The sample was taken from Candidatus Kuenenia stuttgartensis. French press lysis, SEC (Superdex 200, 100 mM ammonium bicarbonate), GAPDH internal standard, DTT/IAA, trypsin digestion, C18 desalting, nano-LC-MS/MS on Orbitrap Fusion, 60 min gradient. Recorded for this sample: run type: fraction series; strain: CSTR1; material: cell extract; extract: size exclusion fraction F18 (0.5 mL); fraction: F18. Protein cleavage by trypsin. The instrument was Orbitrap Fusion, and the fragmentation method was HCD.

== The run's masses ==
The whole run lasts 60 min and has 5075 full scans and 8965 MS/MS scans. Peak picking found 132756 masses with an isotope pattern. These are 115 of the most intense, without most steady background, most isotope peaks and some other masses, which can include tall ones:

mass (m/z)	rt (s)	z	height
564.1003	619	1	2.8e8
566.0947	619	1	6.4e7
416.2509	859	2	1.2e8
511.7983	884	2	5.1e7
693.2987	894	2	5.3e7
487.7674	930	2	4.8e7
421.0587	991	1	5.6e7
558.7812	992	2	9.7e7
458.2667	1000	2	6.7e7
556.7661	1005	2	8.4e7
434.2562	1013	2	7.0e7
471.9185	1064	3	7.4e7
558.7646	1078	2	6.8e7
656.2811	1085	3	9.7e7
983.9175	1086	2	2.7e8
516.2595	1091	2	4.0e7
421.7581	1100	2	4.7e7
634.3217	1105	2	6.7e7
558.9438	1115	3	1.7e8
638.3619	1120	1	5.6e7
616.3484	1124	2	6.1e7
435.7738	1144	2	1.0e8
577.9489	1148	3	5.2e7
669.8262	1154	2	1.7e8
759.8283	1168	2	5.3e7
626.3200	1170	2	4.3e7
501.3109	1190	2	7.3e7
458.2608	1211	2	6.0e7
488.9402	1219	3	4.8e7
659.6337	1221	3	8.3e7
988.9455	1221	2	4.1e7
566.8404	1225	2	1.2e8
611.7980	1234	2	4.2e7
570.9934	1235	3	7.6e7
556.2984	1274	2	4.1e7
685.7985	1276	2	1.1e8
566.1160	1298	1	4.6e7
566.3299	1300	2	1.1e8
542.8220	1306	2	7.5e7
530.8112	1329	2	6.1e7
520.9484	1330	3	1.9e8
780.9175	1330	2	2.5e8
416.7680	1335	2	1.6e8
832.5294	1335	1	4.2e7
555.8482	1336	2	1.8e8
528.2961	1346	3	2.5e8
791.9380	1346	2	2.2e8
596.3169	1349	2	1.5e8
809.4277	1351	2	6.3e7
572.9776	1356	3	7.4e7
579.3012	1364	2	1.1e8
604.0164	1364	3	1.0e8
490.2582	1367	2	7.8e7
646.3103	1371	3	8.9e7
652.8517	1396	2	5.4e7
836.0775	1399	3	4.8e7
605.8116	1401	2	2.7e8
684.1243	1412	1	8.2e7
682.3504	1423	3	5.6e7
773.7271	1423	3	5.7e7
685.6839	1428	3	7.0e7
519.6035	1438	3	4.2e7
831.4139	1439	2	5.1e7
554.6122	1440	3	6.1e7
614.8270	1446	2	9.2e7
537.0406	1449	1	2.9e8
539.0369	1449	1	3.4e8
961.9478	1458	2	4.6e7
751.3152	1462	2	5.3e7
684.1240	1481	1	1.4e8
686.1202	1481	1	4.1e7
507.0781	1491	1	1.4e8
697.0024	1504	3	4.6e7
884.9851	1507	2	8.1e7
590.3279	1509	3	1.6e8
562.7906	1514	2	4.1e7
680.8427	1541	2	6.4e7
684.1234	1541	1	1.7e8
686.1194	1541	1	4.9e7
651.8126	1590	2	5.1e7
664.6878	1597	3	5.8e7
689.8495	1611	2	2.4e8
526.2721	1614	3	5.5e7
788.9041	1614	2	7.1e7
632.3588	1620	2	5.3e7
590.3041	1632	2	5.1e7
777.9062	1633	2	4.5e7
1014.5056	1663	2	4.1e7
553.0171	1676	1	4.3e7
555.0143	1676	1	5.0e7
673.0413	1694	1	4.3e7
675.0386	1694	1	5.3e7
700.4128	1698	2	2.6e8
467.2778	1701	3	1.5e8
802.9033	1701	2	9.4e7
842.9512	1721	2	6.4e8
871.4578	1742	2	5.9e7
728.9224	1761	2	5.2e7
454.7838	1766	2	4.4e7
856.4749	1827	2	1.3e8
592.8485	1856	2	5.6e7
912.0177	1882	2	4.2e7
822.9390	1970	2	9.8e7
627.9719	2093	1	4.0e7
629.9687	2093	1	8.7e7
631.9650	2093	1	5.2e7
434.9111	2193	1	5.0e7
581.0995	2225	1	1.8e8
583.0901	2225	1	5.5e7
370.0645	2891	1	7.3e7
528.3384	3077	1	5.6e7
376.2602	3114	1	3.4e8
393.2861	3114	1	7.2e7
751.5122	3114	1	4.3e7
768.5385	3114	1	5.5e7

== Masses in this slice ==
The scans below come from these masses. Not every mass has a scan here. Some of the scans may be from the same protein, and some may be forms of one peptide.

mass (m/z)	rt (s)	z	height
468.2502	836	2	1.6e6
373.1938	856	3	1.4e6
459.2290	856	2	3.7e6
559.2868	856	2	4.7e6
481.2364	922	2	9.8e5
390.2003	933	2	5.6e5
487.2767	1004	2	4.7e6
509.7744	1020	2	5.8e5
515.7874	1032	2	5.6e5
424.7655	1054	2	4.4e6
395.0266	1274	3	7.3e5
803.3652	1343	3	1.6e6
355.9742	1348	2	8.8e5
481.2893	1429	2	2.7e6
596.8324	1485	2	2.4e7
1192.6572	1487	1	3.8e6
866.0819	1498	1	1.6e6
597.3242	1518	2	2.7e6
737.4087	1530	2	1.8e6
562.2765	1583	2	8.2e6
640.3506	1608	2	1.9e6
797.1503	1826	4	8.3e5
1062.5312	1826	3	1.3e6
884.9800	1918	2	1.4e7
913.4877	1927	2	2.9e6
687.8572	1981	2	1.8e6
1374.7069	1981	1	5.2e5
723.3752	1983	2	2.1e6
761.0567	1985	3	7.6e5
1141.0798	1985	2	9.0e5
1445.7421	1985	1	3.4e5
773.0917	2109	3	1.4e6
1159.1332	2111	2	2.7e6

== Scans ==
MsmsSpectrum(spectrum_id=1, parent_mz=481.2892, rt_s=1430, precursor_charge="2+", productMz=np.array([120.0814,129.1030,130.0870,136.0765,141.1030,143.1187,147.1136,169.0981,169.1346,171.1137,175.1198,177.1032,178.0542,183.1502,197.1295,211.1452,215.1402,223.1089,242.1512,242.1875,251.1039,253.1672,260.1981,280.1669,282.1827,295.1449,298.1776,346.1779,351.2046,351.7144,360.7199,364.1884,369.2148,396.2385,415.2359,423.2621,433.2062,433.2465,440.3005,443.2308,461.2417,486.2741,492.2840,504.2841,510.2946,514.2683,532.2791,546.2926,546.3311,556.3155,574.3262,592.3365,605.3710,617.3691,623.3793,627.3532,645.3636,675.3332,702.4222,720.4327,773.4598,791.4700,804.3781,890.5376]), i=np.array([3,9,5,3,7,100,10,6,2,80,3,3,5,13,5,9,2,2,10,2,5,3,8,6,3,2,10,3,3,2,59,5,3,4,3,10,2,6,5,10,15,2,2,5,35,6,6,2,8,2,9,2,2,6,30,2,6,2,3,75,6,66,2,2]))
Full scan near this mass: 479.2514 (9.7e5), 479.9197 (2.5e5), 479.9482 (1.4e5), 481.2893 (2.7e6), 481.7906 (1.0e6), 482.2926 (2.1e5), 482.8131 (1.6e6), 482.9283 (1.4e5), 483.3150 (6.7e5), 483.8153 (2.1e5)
Proposed peptide: AVAPLSYLK
Match probability: 99%
From: LL-diaminopimelate aminotransferase (dapC, Q1Q3U7, Kuenenia stuttgartiensis)
Fragment annotation:
147.1136 → y1
260.1981 → y2
423.2621 → y3
510.2946 → y4
623.3793 → y5
720.4327 → y6
360.7199 → y6²⁺
791.4700 → y7
396.2385 → y7²⁺
890.5376 → y8
171.1137 → b2
242.1512 → b3
129.1030 → y1-H2O
130.0870 → y1-NH3
242.1875 → y2-H2O
492.2840 → y4-H2O
605.3710 → y5-H2O
702.4222 → y6-H2O
351.7144 → y6-H2O²⁺
773.4598 → y7-H2O
143.1187 → a2
141.1030 → int. AP-CO
169.0981 → int. AP
183.1502 → int. PL-CO
211.1452 → int. PL
223.1089 → int. SY-CO
251.1039 → int. SY
280.1669 → int. PLS-H2O
282.1827 → int. APL
298.1776 → int. PLS
346.1779 → int. LSY-H2O
364.1884 → int. LSY
369.2148 → int. APLS
461.2417 → int. PLSY
574.3262 → int. PLSYL
136.0765 → imm(Y)

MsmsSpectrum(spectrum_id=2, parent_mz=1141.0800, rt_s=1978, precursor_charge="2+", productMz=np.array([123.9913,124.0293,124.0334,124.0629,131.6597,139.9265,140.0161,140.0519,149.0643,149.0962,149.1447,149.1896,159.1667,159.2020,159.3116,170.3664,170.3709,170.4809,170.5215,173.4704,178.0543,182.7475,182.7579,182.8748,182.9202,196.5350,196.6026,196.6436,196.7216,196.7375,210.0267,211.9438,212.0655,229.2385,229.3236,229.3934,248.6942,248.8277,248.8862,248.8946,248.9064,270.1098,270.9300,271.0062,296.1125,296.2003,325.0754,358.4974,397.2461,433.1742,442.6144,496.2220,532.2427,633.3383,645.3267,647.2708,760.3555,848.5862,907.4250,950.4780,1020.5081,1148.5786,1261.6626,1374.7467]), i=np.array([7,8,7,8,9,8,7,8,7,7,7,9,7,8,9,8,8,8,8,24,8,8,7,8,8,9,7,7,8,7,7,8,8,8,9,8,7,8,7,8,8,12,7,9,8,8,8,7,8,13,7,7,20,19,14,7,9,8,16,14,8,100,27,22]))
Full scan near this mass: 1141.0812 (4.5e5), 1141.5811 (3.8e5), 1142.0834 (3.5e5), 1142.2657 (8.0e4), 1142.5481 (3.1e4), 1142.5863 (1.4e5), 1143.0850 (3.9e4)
Proposed peptide: FIDPGDYVIIPTPGYPPYTR
Match probability: 90%
From: LL-diaminopimelate aminotransferase (dapC, Q1Q3U7, Kuenenia stuttgartiensis)
Fragment annotation:
633.3383 → y5
950.4780 → y8
1148.5786 → y10
1261.6626 → y11
1374.7467 → y12
907.4250 → b8
1020.5081 → b9
270.1098 → int. DPG
433.1742 → int. PGDY
532.2427 → int. PGDYV
645.3267 → int. PGDYVI

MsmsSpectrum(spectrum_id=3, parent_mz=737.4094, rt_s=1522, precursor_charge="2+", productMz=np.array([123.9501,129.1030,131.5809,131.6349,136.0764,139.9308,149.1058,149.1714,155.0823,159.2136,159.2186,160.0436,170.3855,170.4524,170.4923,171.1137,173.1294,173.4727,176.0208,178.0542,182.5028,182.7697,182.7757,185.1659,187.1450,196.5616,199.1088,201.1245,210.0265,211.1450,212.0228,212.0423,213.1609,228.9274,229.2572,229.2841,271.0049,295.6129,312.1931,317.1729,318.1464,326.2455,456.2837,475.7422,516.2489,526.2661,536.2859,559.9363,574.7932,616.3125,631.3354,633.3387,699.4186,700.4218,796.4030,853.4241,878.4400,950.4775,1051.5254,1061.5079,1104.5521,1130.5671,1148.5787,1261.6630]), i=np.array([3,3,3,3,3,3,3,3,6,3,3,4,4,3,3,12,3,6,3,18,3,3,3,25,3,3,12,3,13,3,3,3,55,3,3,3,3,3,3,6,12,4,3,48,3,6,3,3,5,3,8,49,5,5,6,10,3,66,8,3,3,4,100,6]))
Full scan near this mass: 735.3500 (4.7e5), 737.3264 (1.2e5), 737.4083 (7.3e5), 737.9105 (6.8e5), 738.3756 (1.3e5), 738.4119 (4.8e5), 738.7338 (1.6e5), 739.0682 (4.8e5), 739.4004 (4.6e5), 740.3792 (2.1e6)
Relative to scan 2, this peptide measures about 807.34 Da lighter. Shared peaks include that scan's y5, y8, y10 and y11. Moved by the same mass: that scan's b9 to 213.1609 (b2 here).
Proposed peptide: VIIPTPGYPPYTR
Match probability: 99%
From: LL-diaminopimelate aminotransferase (dapC, Q1Q3U7, Kuenenia stuttgartiensis)
Fragment annotation:
536.2859 → y4
633.3387 → y5
796.4030 → y6
853.4241 → y7
950.4775 → y8
475.7422 → y8²⁺
1051.5254 → y9
526.2661 → y9²⁺
1148.5787 → y10
574.7932 → y10²⁺
1261.6630 → y11
631.3354 → y11²⁺
213.1609 → b2
326.2455 → b3
616.3125 → y5-NH3
1130.5671 → y10-H2O
185.1659 → a2
155.0823 → int. PG
171.1137 → int. PT-CO
199.1088 → int. PT
211.1450 → int. IP
312.1931 → int. IPT
318.1464 → int. PGY
516.2489 → int. PTPGY
136.0764 → imm(Y)

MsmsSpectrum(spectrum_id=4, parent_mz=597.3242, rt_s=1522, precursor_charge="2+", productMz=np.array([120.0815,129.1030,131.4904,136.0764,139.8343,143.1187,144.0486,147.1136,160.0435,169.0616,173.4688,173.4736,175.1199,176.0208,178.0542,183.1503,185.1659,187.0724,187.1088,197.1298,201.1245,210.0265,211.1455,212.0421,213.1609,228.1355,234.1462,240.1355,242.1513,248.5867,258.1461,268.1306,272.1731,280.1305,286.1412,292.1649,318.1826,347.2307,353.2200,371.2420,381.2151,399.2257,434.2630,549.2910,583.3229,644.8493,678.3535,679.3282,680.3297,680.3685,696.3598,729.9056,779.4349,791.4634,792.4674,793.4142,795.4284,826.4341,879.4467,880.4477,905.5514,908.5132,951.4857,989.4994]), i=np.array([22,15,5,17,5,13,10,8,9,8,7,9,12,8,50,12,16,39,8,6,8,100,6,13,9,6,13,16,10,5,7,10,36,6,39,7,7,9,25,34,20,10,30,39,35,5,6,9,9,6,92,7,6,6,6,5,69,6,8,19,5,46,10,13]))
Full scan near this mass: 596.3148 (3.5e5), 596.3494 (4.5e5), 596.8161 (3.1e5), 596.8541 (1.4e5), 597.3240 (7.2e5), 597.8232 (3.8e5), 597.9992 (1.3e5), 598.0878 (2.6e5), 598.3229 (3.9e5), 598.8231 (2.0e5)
Proposed peptide: EGVIVFN[Deamidated]SLSK
Match probability: 99%
From: LL-diaminopimelate aminotransferase (dapC, Q1Q3U7, Kuenenia stuttgartiensis)
Fragment annotation:
147.1136 → y1
234.1462 → y2
347.2307 → y3
434.2630 → y4
549.2910 → y5
696.3598 → y6
795.4284 → y7
908.5132 → y8
187.0724 → b2
286.1412 → b3
399.2257 → b4
129.1030 → y1-H2O
678.3535 → y6-H2O
679.3282 → y6-NH3
169.0616 → b2-H2O
268.1306 → b3-H2O
381.2151 → b4-H2O
258.1461 → a3
185.1659 → int. VI-CO
201.1245 → int. SL
213.1609 → int. VI
120.0815 → imm(F)

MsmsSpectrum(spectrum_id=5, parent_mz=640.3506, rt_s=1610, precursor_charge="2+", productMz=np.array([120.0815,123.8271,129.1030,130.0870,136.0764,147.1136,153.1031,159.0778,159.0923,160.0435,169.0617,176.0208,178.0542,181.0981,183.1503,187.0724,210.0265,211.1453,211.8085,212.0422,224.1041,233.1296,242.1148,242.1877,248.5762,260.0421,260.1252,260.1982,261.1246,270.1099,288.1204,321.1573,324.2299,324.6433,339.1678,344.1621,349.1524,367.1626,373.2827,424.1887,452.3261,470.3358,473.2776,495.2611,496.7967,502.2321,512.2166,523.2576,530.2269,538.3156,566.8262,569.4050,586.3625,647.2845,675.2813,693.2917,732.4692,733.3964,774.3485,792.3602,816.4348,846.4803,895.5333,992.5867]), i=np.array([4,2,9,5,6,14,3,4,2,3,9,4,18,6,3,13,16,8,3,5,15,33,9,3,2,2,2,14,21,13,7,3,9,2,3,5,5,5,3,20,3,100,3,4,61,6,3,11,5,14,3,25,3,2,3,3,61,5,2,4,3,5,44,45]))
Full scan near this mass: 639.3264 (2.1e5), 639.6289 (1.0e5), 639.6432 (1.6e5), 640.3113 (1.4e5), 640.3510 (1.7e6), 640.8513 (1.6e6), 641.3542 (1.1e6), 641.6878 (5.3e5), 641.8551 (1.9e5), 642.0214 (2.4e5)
Proposed peptide: EGTPYYVPLLK
Match probability: 99%
From: LL-diaminopimelate aminotransferase (dapC, Q1Q3U7, Kuenenia stuttgartiensis)
Fragment annotation:
147.1136 → y1
260.1982 → y2
373.2827 → y3
470.3358 → y4
569.4050 → y5
732.4692 → y6
895.5333 → y7
992.5867 → y8
496.7967 → y8²⁺
187.0724 → b2
288.1204 → b3
129.1030 → y1-H2O
130.0870 → y1-NH3
242.1877 → y2-H2O
452.3261 → y4-H2O
538.3156 → y9-H2O²⁺
566.8262 → y10-H2O²⁺
169.0617 → b2-H2O
270.1099 → b3-H2O
367.1626 → b4-H2O
530.2269 → b5-H2O
693.2917 → b6-H2O
792.3602 → b7-H2O
159.0778 → a2
260.1252 → a3
183.1503 → int. PL-CO
211.1453 → int. PL
233.1296 → int. PY-CO
261.1246 → int. PY
324.2299 → int. PLL
424.1887 → int. PYY
473.2776 → int. YVPL
523.2576 → int. PYYV
733.3964 → int. PYYVPL
136.0764 → imm(Y)

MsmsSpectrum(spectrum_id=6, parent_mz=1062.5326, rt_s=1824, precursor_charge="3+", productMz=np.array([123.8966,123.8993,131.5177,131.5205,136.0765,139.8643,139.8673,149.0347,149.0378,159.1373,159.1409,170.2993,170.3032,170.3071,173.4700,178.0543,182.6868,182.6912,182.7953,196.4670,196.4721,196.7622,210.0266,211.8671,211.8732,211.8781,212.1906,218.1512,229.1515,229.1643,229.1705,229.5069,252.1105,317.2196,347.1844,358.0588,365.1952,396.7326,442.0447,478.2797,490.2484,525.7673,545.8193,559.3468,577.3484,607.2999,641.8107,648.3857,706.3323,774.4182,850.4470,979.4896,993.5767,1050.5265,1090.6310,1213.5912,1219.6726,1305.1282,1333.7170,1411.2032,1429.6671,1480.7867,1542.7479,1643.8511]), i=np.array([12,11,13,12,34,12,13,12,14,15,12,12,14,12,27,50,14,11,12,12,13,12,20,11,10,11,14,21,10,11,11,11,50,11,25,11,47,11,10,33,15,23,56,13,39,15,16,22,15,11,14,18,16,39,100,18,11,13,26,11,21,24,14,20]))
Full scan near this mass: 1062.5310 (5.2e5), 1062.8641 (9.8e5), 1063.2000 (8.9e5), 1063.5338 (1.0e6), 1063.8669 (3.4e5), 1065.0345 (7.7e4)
Proposed peptide: HNIIVASDEAYSEIYFNEPPHSILEVAK
Match probability: 99%
From: LL-diaminopimelate aminotransferase (dapC, Q1Q3U7, Kuenenia stuttgartiensis)
Fragment annotation:
218.1512 → y2
317.2196 → y3
559.3468 → y5
993.5767 → y9
1090.6310 → y10
545.8193 → y10²⁺
1219.6726 → y11
1333.7170 → y12
1480.7867 → y13
1643.8511 → y14
1305.1282 → y23²⁺
1411.2032 → y25²⁺
252.1105 → b2
365.1952 → b3
478.2797 → b4
577.3484 → b5
648.3857 → b6
850.4470 → b8
979.4896 → b9
490.2484 → b9²⁺
1050.5265 → b10
525.7673 → b10²⁺
1213.5912 → b11
607.2999 → b11²⁺
1429.6671 → b13
1542.7479 → b14
347.1844 → b3-H2O
641.8107 → b12-H2O²⁺
706.3323 → b13-H2O²⁺
136.0765 → imm(Y)

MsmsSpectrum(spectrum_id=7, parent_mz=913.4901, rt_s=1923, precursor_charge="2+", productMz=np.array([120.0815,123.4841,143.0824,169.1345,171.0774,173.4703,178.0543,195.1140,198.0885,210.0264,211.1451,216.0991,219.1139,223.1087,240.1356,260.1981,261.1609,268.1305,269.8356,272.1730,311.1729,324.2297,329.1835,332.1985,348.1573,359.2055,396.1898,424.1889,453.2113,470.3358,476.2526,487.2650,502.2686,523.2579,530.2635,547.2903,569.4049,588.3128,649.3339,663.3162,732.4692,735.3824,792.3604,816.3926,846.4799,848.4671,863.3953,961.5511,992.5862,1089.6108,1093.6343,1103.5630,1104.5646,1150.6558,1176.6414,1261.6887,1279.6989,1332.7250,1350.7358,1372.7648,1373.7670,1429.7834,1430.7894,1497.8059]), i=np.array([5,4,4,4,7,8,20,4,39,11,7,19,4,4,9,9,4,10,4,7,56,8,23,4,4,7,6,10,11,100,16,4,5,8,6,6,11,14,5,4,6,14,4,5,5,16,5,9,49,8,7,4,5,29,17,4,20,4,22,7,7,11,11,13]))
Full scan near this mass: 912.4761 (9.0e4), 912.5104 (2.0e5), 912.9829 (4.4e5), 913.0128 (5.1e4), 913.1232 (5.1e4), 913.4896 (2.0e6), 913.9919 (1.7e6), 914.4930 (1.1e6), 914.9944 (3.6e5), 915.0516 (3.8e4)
Against scan 5, this peptide measures about 546.28 Da heavier. Recurring here: that scan's y2, y4, y5, y6 and y8.
Proposed peptide: [Carbamidomethyl]-GTLFAEGTPYYVPLLK
Match probability: 70%
Alternatives: none of these 30%
From: LL-diaminopimelate aminotransferase (dapC, Q1Q3U7, Kuenenia stuttgartiensis), if the peptide is right
Fragment annotation:
260.1981 → y2
470.3358 → y4
569.4049 → y5
732.4692 → y6
992.5862 → y8
1093.6343 → y9
1150.6558 → y10
1279.6989 → y11
1350.7358 → y12
1497.8059 → y13
216.0991 → b2
329.1835 → b3
476.2526 → b4
547.2903 → b5
1261.6887 → y11-H2O
1332.7250 → y12-H2O
198.0885 → b2-H2O
311.1729 → b3-H2O
816.3926 → b8-H2O
211.1451 → int. PL
219.1139 → int. FA
261.1609 → int. LF
324.2297 → int. PLL
332.1985 → int. LFA
348.1573 → int. FAE
424.1889 → int. PYY
523.2579 → int. PYYV
120.0815 → imm(F)

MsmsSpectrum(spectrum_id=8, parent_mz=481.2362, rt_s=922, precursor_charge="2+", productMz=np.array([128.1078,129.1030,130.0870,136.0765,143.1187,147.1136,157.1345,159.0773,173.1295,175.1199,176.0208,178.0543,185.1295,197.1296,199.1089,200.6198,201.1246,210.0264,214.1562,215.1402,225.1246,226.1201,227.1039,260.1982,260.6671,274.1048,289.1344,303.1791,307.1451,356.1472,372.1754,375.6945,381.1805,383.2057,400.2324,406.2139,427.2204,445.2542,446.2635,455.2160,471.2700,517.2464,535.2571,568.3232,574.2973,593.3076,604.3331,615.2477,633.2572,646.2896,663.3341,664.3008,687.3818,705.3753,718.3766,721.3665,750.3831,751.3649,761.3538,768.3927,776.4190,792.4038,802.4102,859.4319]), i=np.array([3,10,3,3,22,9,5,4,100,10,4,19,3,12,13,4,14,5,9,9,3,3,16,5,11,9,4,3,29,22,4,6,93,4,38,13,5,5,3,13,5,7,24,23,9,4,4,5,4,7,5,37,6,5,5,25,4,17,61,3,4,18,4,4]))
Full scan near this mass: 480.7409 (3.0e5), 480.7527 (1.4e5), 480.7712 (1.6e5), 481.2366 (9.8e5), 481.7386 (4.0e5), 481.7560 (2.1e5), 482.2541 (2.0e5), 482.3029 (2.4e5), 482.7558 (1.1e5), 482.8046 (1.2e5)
Proposed peptide: SIPEEVC[Carbamidomethyl]K
Match probability: 99%
From: LL-diaminopimelate aminotransferase (dapC, Q1Q3U7, Kuenenia stuttgartiensis)
Fragment annotation:
147.1136 → y1
307.1451 → y2
406.2139 → y3
535.2571 → y4
664.3008 → y5
761.3538 → y6
381.1805 → y6²⁺
201.1246 → b2
427.2204 → b4
129.1030 → y1-H2O
130.0870 → y1-NH3
289.1344 → y2-H2O
517.2464 → y4-H2O
646.2896 → y5-H2O
372.1754 → y6-H2O²⁺
173.1295 → a2
199.1089 → int. PE-CO
227.1039 → int. PE
356.1472 → int. PEE
455.2160 → int. PEEV
615.2477 → int. PEEVC[Carbamidomethyl]

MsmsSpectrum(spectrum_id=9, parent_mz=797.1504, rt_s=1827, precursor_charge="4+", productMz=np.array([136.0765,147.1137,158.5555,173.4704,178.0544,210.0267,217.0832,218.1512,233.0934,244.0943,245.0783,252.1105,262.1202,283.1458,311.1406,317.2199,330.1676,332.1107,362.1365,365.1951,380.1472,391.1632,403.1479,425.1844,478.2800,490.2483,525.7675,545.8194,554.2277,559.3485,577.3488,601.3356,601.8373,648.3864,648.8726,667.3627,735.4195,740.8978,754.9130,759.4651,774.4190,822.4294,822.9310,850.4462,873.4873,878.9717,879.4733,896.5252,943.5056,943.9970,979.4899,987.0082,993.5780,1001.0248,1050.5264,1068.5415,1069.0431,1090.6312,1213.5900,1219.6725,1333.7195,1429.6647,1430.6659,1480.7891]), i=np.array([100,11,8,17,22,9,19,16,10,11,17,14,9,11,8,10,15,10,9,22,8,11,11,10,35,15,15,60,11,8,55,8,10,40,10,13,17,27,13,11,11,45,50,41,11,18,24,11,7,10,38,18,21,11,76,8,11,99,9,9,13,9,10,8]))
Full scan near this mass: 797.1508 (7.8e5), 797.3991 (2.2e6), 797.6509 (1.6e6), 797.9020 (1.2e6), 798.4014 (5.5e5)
The same neutral mass as scan 6, in a different charge state and at about the same time. Shared peaks include scan 6's y3, y5, y9, y10, y10²⁺, y11, y12 and y13.
Proposed peptide: HNIIVASDEAYSEIYFNEPPHSILEVAK
Match probability: 99%
From: LL-diaminopimelate aminotransferase (dapC, Q1Q3U7, Kuenenia stuttgartiensis)
Fragment annotation:
147.1137 → y1
218.1512 → y2
317.2199 → y3
559.3485 → y5
759.4651 → y7
896.5252 → y8
993.5780 → y9
1090.6312 → y10
545.8194 → y10²⁺
1219.6725 → y11
1333.7195 → y12
667.3627 → y12²⁺
1480.7891 → y13
740.8978 → y13²⁺
822.4294 → y14²⁺
878.9717 → y15²⁺
987.0082 → y17²⁺
1068.5415 → y18²⁺
252.1105 → b2
365.1951 → b3
478.2800 → b4
577.3488 → b5
648.3864 → b6
735.4195 → b7
850.4462 → b8
979.4899 → b9
490.2483 → b9²⁺
1050.5264 → b10
525.7675 → b10²⁺
1213.5900 → b11
1429.6647 → b13
601.3356 → y11-H2O²⁺
217.0832 → int. SE
244.0943 → int. NE
245.0783 → int. DE
262.1202 → int. FN
283.1458 → int. YF-CO
311.1406 → int. YF
330.1676 → int. SEI
332.1107 → int. SDE
362.1365 → int. YSE-H2O
380.1472 → int. YSE
391.1632 → int. FNE
403.1479 → int. ASDE
425.1844 → int. YFN
554.2277 → int. YFNE
136.0765 → imm(Y)
601.8373 → y11-H2O²⁺+i
822.9310 → y14²⁺+i
879.4733 → y15²⁺+i
1069.0431 → y18²⁺+i
1430.6659 → b13+i

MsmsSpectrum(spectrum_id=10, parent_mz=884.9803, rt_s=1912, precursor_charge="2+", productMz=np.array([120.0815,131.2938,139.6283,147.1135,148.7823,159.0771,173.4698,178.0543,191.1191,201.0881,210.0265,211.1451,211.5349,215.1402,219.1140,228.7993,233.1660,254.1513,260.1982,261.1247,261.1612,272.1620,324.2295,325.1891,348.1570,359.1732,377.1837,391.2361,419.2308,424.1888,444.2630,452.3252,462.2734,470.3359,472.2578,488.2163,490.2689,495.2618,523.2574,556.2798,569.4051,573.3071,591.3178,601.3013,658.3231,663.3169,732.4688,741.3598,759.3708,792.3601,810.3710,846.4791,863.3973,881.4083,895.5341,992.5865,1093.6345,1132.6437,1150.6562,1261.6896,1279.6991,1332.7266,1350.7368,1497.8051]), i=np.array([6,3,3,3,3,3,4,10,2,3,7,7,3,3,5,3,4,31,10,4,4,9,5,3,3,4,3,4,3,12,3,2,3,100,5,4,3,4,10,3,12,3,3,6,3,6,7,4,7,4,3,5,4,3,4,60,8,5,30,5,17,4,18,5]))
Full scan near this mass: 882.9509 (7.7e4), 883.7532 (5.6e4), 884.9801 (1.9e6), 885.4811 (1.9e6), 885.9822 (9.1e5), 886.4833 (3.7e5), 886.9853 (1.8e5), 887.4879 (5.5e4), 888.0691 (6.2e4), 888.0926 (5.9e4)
Against scan 5, the neutral mass is about 489.26 Da heavier. Recurring here: scan 5's y1, y2, y4, y5, y6, y7 and y8.
Proposed peptide: GTLFAEGTPYYVPLLK
Match probability: 99%
From: LL-diaminopimelate aminotransferase (dapC, Q1Q3U7, Kuenenia stuttgartiensis)
Fragment annotation:
147.1135 → y1
260.1982 → y2
470.3359 → y4
569.4051 → y5
732.4688 → y6
895.5341 → y7
992.5865 → y8
1093.6345 → y9
1150.6562 → y10
1279.6991 → y11
1350.7368 → y12
1497.8051 → y13
159.0771 → b2
272.1620 → b3
419.2308 → b4
490.2689 → b5
452.3252 → y4-H2O
1132.6437 → y10-H2O
1261.6896 → y11-H2O
1332.7266 → y12-H2O
254.1513 → b3-H2O
472.2578 → b5-H2O
601.3013 → b6-H2O
658.3231 → b7-H2O
759.3708 → b8-H2O
391.2361 → a4
462.2734 → a5
191.1191 → int. FA-CO
201.0881 → int. AE
211.1451 → int. PL
215.1402 → int. TL
219.1140 → int. FA
233.1660 → int. LF-CO
261.1247 → int. PY
261.1612 → int. LF
324.2295 → int. PLL
348.1570 → int. FAE
424.1888 → int. PYY
523.2574 → int. PYYV
120.0815 → imm(F)

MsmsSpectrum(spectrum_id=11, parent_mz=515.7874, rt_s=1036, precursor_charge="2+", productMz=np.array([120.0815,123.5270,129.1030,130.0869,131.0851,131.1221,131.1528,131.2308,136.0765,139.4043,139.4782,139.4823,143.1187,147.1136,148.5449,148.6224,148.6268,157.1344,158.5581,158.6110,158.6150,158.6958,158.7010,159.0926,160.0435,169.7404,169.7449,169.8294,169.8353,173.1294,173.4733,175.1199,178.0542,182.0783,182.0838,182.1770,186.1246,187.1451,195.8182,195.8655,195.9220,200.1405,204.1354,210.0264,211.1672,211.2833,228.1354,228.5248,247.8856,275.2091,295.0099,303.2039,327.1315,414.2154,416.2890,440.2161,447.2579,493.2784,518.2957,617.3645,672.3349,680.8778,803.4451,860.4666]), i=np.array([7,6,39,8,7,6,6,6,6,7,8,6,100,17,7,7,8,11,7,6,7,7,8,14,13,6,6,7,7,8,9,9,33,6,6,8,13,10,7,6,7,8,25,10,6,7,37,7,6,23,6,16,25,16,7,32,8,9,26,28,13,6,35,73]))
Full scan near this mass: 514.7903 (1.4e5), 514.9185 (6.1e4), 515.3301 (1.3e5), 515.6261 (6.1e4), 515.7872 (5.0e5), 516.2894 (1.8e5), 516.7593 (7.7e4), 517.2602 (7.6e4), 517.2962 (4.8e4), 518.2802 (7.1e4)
Proposed peptide: [Carbamidomethyl]-IGWVAGDKK
Match probability: 90%
From: LL-diaminopimelate aminotransferase (dapC, Q1Q3U7, Kuenenia stuttgartiensis)
Fragment annotation:
147.1136 → y1
275.2091 → y2
447.2579 → y4
518.2957 → y5
617.3645 → y6
803.4451 → y7
860.4666 → y8
228.1354 → b2
414.2154 → b3
129.1030 → y1-H2O
130.0869 → y1-NH3
143.1187 → a1
200.1405 → a2
159.0926 → imm(W)

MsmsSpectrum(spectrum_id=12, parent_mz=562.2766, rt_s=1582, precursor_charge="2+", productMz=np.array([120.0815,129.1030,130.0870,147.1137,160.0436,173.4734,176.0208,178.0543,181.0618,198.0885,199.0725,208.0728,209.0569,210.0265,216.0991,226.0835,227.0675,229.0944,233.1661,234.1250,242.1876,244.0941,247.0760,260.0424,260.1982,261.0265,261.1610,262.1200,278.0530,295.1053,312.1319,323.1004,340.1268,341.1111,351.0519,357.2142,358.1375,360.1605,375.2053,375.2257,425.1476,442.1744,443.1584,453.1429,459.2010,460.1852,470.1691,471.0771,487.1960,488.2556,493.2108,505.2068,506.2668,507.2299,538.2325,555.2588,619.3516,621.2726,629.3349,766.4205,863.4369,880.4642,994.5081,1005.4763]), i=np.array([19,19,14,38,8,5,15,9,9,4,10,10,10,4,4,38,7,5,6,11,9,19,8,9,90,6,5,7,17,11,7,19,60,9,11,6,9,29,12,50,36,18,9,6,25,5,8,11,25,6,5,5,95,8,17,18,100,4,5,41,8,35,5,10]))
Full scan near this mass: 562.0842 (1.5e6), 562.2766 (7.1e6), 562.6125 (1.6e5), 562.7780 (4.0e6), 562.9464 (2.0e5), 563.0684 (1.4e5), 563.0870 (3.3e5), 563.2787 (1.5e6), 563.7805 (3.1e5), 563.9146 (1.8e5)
Proposed peptide: ENNFLMDLK
Match probability: 99%
From: LL-diaminopimelate aminotransferase (dapC, Q1Q3U7, Kuenenia stuttgartiensis)
Fragment annotation:
147.1137 → y1
260.1982 → y2
375.2257 → y3
506.2668 → y4
619.3516 → y5
766.4205 → y6
880.4642 → y7
994.5081 → y8
244.0941 → b2
358.1375 → b3
505.2068 → b4
129.1030 → y1-H2O
130.0870 → y1-NH3
242.1876 → y2-H2O
357.2142 → y3-H2O
488.2556 → y4-H2O
863.4369 → y7-NH3
226.0835 → b2-H2O
227.0675 → b2-NH3
340.1268 → b3-H2O
341.1111 → b3-NH3
487.1960 → b4-H2O
216.0991 → a2
229.0944 → int. NN
233.1661 → int. FL-CO
234.1250 → int. NF-CO
247.0760 → int. MD
261.1610 → int. FL
262.1200 → int. NF
360.1605 → int. LMD
375.2053 → int. NFL
507.2299 → int. FLMD
120.0815 → imm(F)

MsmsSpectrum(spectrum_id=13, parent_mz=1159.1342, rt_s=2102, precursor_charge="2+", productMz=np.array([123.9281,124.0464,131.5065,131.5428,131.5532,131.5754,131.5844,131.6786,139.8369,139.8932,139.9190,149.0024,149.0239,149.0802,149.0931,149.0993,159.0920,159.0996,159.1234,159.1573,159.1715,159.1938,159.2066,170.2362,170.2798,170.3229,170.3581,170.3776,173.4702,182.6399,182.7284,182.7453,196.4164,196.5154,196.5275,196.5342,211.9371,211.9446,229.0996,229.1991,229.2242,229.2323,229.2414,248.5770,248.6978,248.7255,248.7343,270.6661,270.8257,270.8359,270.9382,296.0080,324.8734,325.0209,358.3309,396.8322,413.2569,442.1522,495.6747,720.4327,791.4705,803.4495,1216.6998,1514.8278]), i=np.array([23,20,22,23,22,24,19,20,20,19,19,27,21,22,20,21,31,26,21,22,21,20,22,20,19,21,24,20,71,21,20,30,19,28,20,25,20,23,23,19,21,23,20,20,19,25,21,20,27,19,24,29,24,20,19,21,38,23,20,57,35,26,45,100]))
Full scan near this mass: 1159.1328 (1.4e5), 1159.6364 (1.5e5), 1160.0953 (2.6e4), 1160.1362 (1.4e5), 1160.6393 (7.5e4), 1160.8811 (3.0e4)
Proposed peptide: ILWLNYPNSPTGAVAPLSYLK
Match probability: 90%
From: LL-diaminopimelate aminotransferase (dapC, Q1Q3U7, Kuenenia stuttgartiensis)
Fragment annotation:
720.4327 → y6
791.4705 → y7
1216.6998 → y12
1514.8278 → y15
413.2569 → b3
803.4495 → b6
159.0920 → imm(W)

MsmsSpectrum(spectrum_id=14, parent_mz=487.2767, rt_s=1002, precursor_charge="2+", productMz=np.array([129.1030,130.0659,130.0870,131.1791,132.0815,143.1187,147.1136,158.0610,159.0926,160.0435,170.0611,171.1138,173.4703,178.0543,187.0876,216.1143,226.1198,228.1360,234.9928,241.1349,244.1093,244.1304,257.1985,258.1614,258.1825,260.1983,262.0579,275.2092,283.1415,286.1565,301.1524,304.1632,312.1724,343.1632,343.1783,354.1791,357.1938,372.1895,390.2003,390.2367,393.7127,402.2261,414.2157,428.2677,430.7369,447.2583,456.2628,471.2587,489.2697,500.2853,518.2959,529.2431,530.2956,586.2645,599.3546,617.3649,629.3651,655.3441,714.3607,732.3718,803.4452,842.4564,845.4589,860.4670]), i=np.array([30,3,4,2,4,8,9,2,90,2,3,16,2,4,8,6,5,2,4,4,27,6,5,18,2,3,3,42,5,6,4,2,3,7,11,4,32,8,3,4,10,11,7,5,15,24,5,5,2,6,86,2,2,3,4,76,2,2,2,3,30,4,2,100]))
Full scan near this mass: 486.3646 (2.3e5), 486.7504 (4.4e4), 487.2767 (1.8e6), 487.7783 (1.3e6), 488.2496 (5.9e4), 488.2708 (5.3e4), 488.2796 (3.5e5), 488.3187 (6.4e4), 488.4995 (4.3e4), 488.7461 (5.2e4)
Compared with scan 11, the neutral mass is about 57.02 Da lighter. The peaks in common include that scan's y1, y2, y4, y5, y6, y7 and y8. Shifted by that mass: scan 11's b2 to 171.1138, b3 to 357.1938.
Proposed peptide: IGWVAGDKK
Match probability: 99%
From: LL-diaminopimelate aminotransferase (dapC, Q1Q3U7, Kuenenia stuttgartiensis)
Fragment annotation:
147.1136 → y1
275.2092 → y2
390.2367 → y3
447.2583 → y4
518.2959 → y5
617.3649 → y6
803.4452 → y7
402.2261 → y7²⁺
860.4670 → y8
430.7369 → y8²⁺
171.1138 → b2
357.1938 → b3
456.2628 → b4
129.1030 → y1-H2O
130.0870 → y1-NH3
257.1985 → y2-H2O
258.1825 → y2-NH3
500.2853 → y5-H2O
599.3546 → y6-H2O
393.7127 → y7-NH3²⁺
842.4564 → y8-H2O
143.1187 → a2
428.2677 → a4
216.1143 → int. GW-CO
228.1360 → int. VAG
244.1093 → int. GW
244.1304 → int. DK
258.1614 → int. WV-CO
286.1565 → int. WV
301.1524 → int. GDK
343.1632 → int. VAGD
343.1783 → int. GWV
372.1895 → int. AGDK
414.2157 → int. GWVA
159.0926 → imm(W)

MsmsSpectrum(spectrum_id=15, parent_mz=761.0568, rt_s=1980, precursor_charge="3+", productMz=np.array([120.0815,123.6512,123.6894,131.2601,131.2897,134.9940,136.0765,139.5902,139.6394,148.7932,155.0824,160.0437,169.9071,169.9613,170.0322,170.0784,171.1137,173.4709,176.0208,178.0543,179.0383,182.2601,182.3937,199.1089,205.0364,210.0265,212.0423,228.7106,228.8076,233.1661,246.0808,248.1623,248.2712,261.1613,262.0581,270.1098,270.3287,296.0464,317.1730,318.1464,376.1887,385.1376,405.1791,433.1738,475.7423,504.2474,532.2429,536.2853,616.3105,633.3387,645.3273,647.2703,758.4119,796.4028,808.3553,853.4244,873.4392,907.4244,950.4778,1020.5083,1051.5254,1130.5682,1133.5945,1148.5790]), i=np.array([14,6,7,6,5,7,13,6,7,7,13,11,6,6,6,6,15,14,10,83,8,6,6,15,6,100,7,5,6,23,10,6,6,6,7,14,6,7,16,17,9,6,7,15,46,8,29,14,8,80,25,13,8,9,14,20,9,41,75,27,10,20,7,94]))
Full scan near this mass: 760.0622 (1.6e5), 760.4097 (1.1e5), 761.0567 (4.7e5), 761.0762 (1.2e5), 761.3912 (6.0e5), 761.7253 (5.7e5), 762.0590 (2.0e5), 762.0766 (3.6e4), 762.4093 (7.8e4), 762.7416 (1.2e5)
The same neutral mass as scan 2, at another charge and at about the same time. Shared peaks include that scan's b8, b9, y5, y8 and y10.
Proposed peptide: FIDPGDYVIIPTPGYPPYTR
Match probability: 99%
From: LL-diaminopimelate aminotransferase (dapC, Q1Q3U7, Kuenenia stuttgartiensis)
Fragment annotation:
536.2853 → y4
633.3387 → y5
317.1730 → y5²⁺
796.4028 → y6
853.4244 → y7
950.4778 → y8
475.7423 → y8²⁺
1051.5254 → y9
1148.5790 → y10
261.1613 → b2
376.1887 → b3
808.3553 → b7
907.4244 → b8
1020.5083 → b9
1133.5945 → b10
616.3105 → y5-NH3
1130.5682 → y10-H2O
233.1661 → a2
155.0824 → int. PG
171.1137 → int. PT-CO
199.1089 → int. PT
270.1098 → int. DPG
318.1464 → int. PGY
385.1376 → int. DPGD
433.1738 → int. PGDY
532.2429 → int. PGDYV
645.3273 → int. PGDYVI
120.0815 → imm(F)
136.0765 → imm(Y)

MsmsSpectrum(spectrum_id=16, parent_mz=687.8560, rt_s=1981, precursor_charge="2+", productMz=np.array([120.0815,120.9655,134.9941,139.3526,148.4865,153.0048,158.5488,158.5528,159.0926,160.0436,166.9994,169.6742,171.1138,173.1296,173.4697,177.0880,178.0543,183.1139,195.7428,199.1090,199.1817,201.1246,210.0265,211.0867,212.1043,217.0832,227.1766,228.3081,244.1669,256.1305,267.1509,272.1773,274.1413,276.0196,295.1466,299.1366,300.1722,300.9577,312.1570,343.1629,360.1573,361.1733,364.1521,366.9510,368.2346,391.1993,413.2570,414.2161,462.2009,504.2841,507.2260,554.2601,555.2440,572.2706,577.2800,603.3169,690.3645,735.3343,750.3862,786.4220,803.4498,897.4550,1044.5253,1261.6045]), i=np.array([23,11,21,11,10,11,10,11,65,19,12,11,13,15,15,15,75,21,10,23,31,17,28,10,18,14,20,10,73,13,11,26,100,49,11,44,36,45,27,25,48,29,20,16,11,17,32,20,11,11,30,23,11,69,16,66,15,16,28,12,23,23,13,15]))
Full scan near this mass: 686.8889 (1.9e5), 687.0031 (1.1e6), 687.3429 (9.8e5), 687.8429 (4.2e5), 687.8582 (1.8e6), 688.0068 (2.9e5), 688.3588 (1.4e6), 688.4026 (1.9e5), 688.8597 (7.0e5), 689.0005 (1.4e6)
Against scan 13, the neutral mass is about 942.56 Da lighter. Shared peaks include scan 13's b3 and b6. Shifted by that mass: that scan's y12 to 274.1413 (y3 here), y15 to 572.2706 (y6 here).
Proposed peptide: ILWLNYPNSPTG
Match probability: 99%
From: LL-diaminopimelate aminotransferase (dapC, Q1Q3U7, Kuenenia stuttgartiensis)
Fragment annotation:
177.0880 → y2
274.1413 → y3
361.1733 → y4
572.2706 → y6
735.3343 → y7
227.1766 → b2
413.2570 → b3
803.4498 → b6
256.1305 → y3-H2O
343.1629 → y4-H2O
554.2601 → y6-H2O
555.2440 → y6-NH3
786.4220 → b6-NH3
199.1817 → a2
299.1366 → int. PNS
391.1993 → int. LNY
414.2161 → int. WLN
462.2009 → int. YPNS
577.2800 → int. WLNY
159.0926 → imm(W)

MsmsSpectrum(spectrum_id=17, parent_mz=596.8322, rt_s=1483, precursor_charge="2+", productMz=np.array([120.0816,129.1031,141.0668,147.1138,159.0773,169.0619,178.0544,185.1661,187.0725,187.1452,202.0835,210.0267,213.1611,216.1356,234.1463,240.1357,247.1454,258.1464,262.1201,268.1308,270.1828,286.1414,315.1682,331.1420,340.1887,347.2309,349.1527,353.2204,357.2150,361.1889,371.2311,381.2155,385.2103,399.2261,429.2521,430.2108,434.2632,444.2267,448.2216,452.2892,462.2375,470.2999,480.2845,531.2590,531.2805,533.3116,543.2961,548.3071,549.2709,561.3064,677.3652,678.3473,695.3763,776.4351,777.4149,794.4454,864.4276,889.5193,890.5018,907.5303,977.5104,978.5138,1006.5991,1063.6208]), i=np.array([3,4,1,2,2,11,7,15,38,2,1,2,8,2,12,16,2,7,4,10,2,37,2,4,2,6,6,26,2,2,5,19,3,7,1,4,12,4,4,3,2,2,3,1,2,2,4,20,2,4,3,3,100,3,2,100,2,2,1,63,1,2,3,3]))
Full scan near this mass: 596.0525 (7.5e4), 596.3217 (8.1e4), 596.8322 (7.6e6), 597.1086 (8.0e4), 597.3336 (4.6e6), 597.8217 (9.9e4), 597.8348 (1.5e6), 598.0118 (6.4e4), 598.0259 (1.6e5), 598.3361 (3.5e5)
Against scan 4, the neutral mass is about 0.98 Da lighter. Shared peaks include that scan's b2, b3, b4, y1, y2, y3 and y4. Shifted by that mass: scan 4's y5 to 548.3071, y6 to 695.3763, y7 to 794.4454, y8 to 907.5303.
Proposed peptide: EGVIVFNSLSK
Match probability: 99%
From: LL-diaminopimelate aminotransferase (dapC, Q1Q3U7, Kuenenia stuttgartiensis)
Fragment annotation:
147.1138 → y1
234.1463 → y2
347.2309 → y3
434.2632 → y4
548.3071 → y5
695.3763 → y6
794.4454 → y7
907.5303 → y8
1006.5991 → y9
1063.6208 → y10
187.0725 → b2
286.1414 → b3
399.2261 → b4
129.1031 → y1-H2O
216.1356 → y2-H2O
531.2805 → y5-NH3
677.3652 → y6-H2O
678.3473 → y6-NH3
776.4351 → y7-H2O
777.4149 → y7-NH3
889.5193 → y8-H2O
890.5018 → y8-NH3
169.0619 → b2-H2O
268.1308 → b3-H2O
381.2155 → b4-H2O
480.2845 → b5-H2O
159.0773 → a2
258.1464 → a3
371.2311 → a4
185.1661 → int. VI-CO
202.0835 → int. NS
213.1611 → int. VI
247.1454 → int. VF
262.1201 → int. FN
270.1828 → int. GVI
315.1682 → int. NSL
331.1420 → int. FNS-H2O
349.1527 → int. FNS
361.1889 → int. VFN
448.2216 → int. VFNS
462.2375 → int. FNSL
120.0816 → imm(F)

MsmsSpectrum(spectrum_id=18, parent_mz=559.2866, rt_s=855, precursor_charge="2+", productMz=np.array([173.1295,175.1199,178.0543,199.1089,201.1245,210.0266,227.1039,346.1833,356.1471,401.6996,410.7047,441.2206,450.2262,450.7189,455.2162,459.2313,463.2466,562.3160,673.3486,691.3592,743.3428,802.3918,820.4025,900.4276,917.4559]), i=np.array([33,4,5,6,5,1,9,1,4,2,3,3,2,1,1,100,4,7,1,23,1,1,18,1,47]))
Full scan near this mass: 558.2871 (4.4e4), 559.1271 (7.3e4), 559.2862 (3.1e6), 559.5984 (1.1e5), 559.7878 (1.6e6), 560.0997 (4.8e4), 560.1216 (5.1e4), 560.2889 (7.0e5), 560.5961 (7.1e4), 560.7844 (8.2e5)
Relative to scan 8, the neutral mass is about 156.10 Da heavier. Recurring here: scan 8's b2. Shifted by that mass: scan 8's y2 to 463.2466 (y3 here), y3 to 562.3160 (y4 here), y4 to 691.3592 (y5 here), y5 to 820.4025 (y6 here), y6 to 917.4559 (y7 here).
Proposed peptide: SIPEEVC[Carbamidomethyl]KR
Match probability: 99%
From: LL-diaminopimelate aminotransferase (dapC, Q1Q3U7, Kuenenia stuttgartiensis)
Fragment annotation:
175.1199 → y1
463.2466 → y3
562.3160 → y4
691.3592 → y5
346.1833 → y5²⁺
820.4025 → y6
410.7047 → y6²⁺
917.4559 → y7
459.2313 → y7²⁺
201.1245 → b2
673.3486 → y5-H2O
802.3918 → y6-H2O
401.6996 → y6-H2O²⁺
900.4276 → y7-NH3
450.2262 → y7-H2O²⁺
450.7189 → y7-NH3²⁺
173.1295 → a2
199.1089 → int. PE-CO
227.1039 → int. PE
356.1471 → int. PEE
455.2162 → int. PEEV
743.3428 → int. PEEVC[Carbamidomethyl]K

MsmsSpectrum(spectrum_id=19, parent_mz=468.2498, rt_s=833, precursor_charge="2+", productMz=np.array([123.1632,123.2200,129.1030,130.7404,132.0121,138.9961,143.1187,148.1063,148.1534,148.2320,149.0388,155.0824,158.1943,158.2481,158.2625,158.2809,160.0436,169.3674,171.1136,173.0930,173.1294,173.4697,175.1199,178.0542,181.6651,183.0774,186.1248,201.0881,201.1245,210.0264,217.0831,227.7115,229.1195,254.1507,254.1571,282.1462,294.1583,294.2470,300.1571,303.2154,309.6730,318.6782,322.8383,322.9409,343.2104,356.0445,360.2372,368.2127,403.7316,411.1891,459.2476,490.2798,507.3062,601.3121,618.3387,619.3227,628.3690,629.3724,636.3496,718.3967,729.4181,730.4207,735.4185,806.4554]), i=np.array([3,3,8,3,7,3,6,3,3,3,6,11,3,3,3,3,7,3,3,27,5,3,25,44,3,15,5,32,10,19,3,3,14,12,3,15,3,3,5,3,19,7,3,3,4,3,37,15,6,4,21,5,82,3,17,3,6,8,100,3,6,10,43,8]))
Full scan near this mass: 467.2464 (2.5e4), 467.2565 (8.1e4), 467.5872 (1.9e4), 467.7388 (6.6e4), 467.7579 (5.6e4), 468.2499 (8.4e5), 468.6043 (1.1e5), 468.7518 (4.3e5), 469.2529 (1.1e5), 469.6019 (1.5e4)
Proposed peptide: EAVEFGKR
Match probability: 99%
From: LL-diaminopimelate aminotransferase (dapC, Q1Q3U7, Kuenenia stuttgartiensis)
Fragment annotation:
175.1199 → y1
303.2154 → y2
360.2372 → y3
507.3062 → y4
254.1571 → y4²⁺
636.3496 → y5
318.6782 → y5²⁺
735.4185 → y6
368.2127 → y6²⁺
806.4554 → y7
403.7316 → y7²⁺
201.0881 → b2
300.1571 → b3
343.2104 → y3-NH3
490.2798 → y4-NH3
618.3387 → y5-H2O
619.3227 → y5-NH3
309.6730 → y5-H2O²⁺
718.3967 → y6-NH3
183.0774 → b2-H2O
282.1462 → b3-H2O
411.1891 → b4-H2O
173.0930 → a2
459.2476 → precursor-H2O²⁺
143.1187 → int. AV-CO
171.1136 → int. AV
186.1248 → int. GK
201.1245 → int. VE-CO
229.1195 → int. VE

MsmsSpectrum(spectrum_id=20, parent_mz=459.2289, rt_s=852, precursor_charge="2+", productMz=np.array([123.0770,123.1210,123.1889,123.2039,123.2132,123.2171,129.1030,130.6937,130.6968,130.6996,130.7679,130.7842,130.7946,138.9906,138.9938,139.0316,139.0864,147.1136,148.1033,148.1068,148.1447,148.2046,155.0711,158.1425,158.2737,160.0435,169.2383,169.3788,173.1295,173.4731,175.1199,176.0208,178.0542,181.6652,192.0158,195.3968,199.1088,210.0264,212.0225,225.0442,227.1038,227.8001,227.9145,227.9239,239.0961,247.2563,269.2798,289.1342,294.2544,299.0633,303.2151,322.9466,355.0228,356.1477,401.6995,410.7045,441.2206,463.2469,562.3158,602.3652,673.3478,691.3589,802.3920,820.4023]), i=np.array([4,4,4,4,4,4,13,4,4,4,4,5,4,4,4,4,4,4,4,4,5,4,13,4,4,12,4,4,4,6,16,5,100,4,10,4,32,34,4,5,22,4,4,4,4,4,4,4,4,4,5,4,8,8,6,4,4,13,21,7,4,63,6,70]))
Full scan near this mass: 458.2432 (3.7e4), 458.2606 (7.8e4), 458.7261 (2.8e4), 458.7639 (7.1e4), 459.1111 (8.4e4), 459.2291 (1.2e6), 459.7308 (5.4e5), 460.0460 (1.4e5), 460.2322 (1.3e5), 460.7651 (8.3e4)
Relative to scan 18, this peptide measures about 200.12 Da lighter. The two peak together, so the shorter may have broken off the longer in the ion source. Recurring here: that scan's y1, y3, y4, y5, y6 and y6²⁺.
Proposed peptide: PEEVC[Carbamidomethyl]KR
Match probability: 99%
From: LL-diaminopimelate aminotransferase (dapC, Q1Q3U7, Kuenenia stuttgartiensis)
Fragment annotation:
175.1199 → y1
303.2151 → y2
463.2469 → y3
562.3158 → y4
691.3589 → y5
820.4023 → y6
410.7045 → y6²⁺
227.1038 → b2
356.1477 → b3
673.3478 → y5-H2O
802.3920 → y6-H2O
401.6995 → y6-H2O²⁺
199.1088 → a2
289.1342 → int. C[Carbamidomethyl]K

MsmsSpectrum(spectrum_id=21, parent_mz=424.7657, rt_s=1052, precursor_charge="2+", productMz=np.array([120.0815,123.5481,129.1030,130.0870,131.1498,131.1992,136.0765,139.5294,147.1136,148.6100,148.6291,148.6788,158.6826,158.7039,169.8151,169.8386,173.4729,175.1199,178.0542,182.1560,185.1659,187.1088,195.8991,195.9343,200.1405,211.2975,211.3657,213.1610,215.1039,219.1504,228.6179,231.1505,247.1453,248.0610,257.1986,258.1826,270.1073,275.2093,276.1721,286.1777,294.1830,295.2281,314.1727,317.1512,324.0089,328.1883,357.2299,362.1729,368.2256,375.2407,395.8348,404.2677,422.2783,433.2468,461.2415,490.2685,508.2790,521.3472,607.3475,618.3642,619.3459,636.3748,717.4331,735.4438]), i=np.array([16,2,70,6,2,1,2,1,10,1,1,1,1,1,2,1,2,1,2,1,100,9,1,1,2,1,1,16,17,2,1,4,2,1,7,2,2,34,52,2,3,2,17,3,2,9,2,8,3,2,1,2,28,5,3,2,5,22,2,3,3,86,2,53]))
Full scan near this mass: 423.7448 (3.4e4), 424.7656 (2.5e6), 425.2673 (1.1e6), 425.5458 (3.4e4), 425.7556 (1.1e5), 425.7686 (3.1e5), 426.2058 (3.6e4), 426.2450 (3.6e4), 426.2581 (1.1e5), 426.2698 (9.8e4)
Proposed peptide: IVDVFKK
Match probability: 99%
From: LL-diaminopimelate aminotransferase (dapC, Q1Q3U7, Kuenenia stuttgartiensis)
Fragment annotation:
147.1136 → y1
275.2093 → y2
422.2783 → y3
521.3472 → y4
636.3748 → y5
735.4438 → y6
368.2256 → y6²⁺
213.1610 → b2
328.1883 → b3
129.1030 → y1-H2O
130.0870 → y1-NH3
257.1986 → y2-H2O
258.1826 → y2-NH3
404.2677 → y3-H2O
618.3642 → y5-H2O
619.3459 → y5-NH3
717.4331 → y6-H2O
185.1659 → a2
187.1088 → int. VD-CO
215.1039 → int. VD
219.1504 → int. VF-CO
247.1453 → int. VF
276.1721 → int. FK
314.1727 → int. VDV
362.1729 → int. DVF
375.2407 → int. VFK
461.2415 → int. VDVF
490.2685 → int. DVFK
120.0815 → imm(F)

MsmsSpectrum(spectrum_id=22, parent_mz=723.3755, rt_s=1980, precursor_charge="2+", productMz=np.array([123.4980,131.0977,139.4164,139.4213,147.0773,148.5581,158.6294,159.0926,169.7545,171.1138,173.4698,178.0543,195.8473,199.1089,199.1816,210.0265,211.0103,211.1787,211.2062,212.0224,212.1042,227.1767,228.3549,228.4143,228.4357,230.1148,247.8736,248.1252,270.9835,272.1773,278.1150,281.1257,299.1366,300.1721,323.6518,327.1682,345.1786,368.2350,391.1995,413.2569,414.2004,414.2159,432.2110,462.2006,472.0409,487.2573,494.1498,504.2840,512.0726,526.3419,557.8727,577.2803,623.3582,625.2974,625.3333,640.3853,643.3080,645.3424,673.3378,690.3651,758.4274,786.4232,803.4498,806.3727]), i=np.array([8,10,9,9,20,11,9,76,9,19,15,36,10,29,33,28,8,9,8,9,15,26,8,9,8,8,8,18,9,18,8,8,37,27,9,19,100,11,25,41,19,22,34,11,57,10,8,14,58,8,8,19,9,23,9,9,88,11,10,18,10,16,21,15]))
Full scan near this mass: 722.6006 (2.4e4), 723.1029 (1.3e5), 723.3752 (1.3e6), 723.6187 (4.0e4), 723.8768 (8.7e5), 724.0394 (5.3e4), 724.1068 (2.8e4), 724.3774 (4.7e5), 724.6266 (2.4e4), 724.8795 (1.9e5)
Against scan 16, the neutral mass is about 71.04 Da heavier. The two peak together, so the shorter may have broken off the longer in the ion source. Recurring here: scan 16's b2, b3 and b6. Shifted by that mass: that scan's y2 to 248.1252 (y3 here), y3 to 345.1786 (y4 here), y4 to 432.2110 (y5 here), y6 to 643.3080 (y7 here), y7 to 806.3727 (y8 here).
Proposed peptide: ILWLNYPNSPTGA
Match probability: 99%
From: LL-diaminopimelate aminotransferase (dapC, Q1Q3U7, Kuenenia stuttgartiensis)
Fragment annotation:
147.0773 → y2
248.1252 → y3
345.1786 → y4
432.2110 → y5
643.3080 → y7
806.3727 → y8
227.1767 → b2
413.2569 → b3
526.3419 → b4
640.3853 → b5
803.4498 → b6
230.1148 → y3-H2O
327.1682 → y4-H2O
414.2004 → y5-H2O
625.2974 → y7-H2O
623.3582 → b5-NH3
786.4232 → b6-NH3
199.1816 → a2
171.1138 → int. PT-CO
199.1089 → int. PT
212.1042 → int. PN
272.1773 → int. LW-CO
278.1150 → int. NY
281.1257 → int. PNS-H2O
299.1366 → int. PNS
300.1721 → int. LW
391.1995 → int. LNY
414.2159 → int. WLN
462.2006 → int. YPNS
577.2803 → int. WLNY
159.0926 → imm(W)

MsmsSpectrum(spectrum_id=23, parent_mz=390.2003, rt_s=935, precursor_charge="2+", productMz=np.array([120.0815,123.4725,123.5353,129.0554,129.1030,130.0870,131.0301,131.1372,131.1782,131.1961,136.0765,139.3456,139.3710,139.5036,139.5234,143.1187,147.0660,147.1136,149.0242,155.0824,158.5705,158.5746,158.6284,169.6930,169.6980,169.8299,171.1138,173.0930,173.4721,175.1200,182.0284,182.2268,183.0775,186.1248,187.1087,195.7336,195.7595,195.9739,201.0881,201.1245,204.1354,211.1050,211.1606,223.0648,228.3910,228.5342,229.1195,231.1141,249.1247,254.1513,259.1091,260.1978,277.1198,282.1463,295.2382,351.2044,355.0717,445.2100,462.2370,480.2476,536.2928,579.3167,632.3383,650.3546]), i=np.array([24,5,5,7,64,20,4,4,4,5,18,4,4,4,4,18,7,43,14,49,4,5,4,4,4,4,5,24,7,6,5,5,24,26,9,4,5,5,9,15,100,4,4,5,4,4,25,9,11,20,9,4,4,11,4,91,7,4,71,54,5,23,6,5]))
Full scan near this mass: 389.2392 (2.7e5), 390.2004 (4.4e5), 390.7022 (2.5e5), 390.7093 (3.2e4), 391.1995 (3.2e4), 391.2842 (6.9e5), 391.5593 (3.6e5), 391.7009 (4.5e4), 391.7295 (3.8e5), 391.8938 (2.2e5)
Relative to scan 19, this peptide measures about 156.10 Da lighter. Recurring here: that scan's b2. Shifted by that mass: that scan's y2 to 147.1136 (y1 here), y3 to 204.1354 (y2 here), y4 to 351.2044 (y3 here), y5 to 480.2476 (y4 here), y6 to 579.3167 (y5 here).
Proposed peptide: EAVEFGK
Match probability: 99%
From: LL-diaminopimelate aminotransferase (dapC, Q1Q3U7, Kuenenia stuttgartiensis)
Fragment annotation:
147.1136 → y1
204.1354 → y2
351.2044 → y3
480.2476 → y4
579.3167 → y5
650.3546 → y6
201.0881 → b2
129.1030 → y1-H2O
130.0870 → y1-NH3
186.1248 → y2-H2O
187.1087 → y2-NH3
462.2370 → y4-H2O
632.3383 → y6-H2O
183.0775 → b2-H2O
282.1463 → b3-H2O
173.0930 → a2
143.1187 → int. AV-CO
171.1138 → int. AV
201.1245 → int. VE-CO
229.1195 → int. VE
249.1247 → int. EF-CO
259.1091 → int. EF-H2O
277.1198 → int. EF
120.0815 → imm(F)

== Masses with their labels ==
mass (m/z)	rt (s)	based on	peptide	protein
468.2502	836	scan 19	EAVEFGKR	dapC
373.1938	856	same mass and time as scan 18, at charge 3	SIPEEVC[Carbamidomethyl]KR	dapC
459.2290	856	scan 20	PEEVC[Carbamidomethyl]KR	dapC
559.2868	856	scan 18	SIPEEVC[Carbamidomethyl]KR	dapC
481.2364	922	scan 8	SIPEEVC[Carbamidomethyl]K	dapC
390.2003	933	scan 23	EAVEFGK	dapC
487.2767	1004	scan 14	IGWVAGDKK	dapC
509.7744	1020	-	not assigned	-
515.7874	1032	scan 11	[Carbamidomethyl]-IGWVAGDKK	dapC
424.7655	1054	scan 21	IVDVFKK	dapC
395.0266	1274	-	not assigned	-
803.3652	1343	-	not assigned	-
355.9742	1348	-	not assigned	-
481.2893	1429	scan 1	AVAPLSYLK	dapC
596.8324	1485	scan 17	EGVIVFNSLSK	dapC
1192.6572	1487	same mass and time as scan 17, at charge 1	EGVIVFNSLSK	dapC
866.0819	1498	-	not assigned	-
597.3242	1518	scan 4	EGVIVFN[Deamidated]SLSK	dapC
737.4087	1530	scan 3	VIIPTPGYPPYTR	dapC
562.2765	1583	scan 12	ENNFLMDLK	dapC
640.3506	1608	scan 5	EGTPYYVPLLK	dapC
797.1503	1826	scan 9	HNIIVASDEAYSEIYFNEPPHSILEVAK	dapC
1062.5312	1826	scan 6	HNIIVASDEAYSEIYFNEPPHSILEVAK	dapC
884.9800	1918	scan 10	GTLFAEGTPYYVPLLK	dapC
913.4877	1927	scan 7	[Carbamidomethyl]-GTLFAEGTPYYVPLLK (uncertain)	dapC, if the peptide is right
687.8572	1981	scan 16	ILWLNYPNSPTG	dapC
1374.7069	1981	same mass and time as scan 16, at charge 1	ILWLNYPNSPTG	dapC
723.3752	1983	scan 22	ILWLNYPNSPTGA	dapC
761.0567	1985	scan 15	FIDPGDYVIIPTPGYPPYTR	dapC
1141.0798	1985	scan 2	FIDPGDYVIIPTPGYPPYTR	dapC
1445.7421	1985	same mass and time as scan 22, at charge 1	ILWLNYPNSPTGA	dapC
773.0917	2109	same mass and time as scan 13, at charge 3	ILWLNYPNSPTGAVAPLSYLK	dapC
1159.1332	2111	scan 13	ILWLNYPNSPTGAVAPLSYLK	dapC

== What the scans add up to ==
- Scans 1, 2, 3, 4, 5, 6, 8, 9, 10, 11, 12, 13, 14, 15, 16, 17, 18, 19, 20, 21, 22 and 23: 18 peptides of LL-diaminopimelate aminotransferase (dapC, Q1Q3U7, Kuenenia stuttgartiensis). These scans cover residues 114-167, 170-237 and 246-261 of its 395 residues. Scan 7 may belong here too.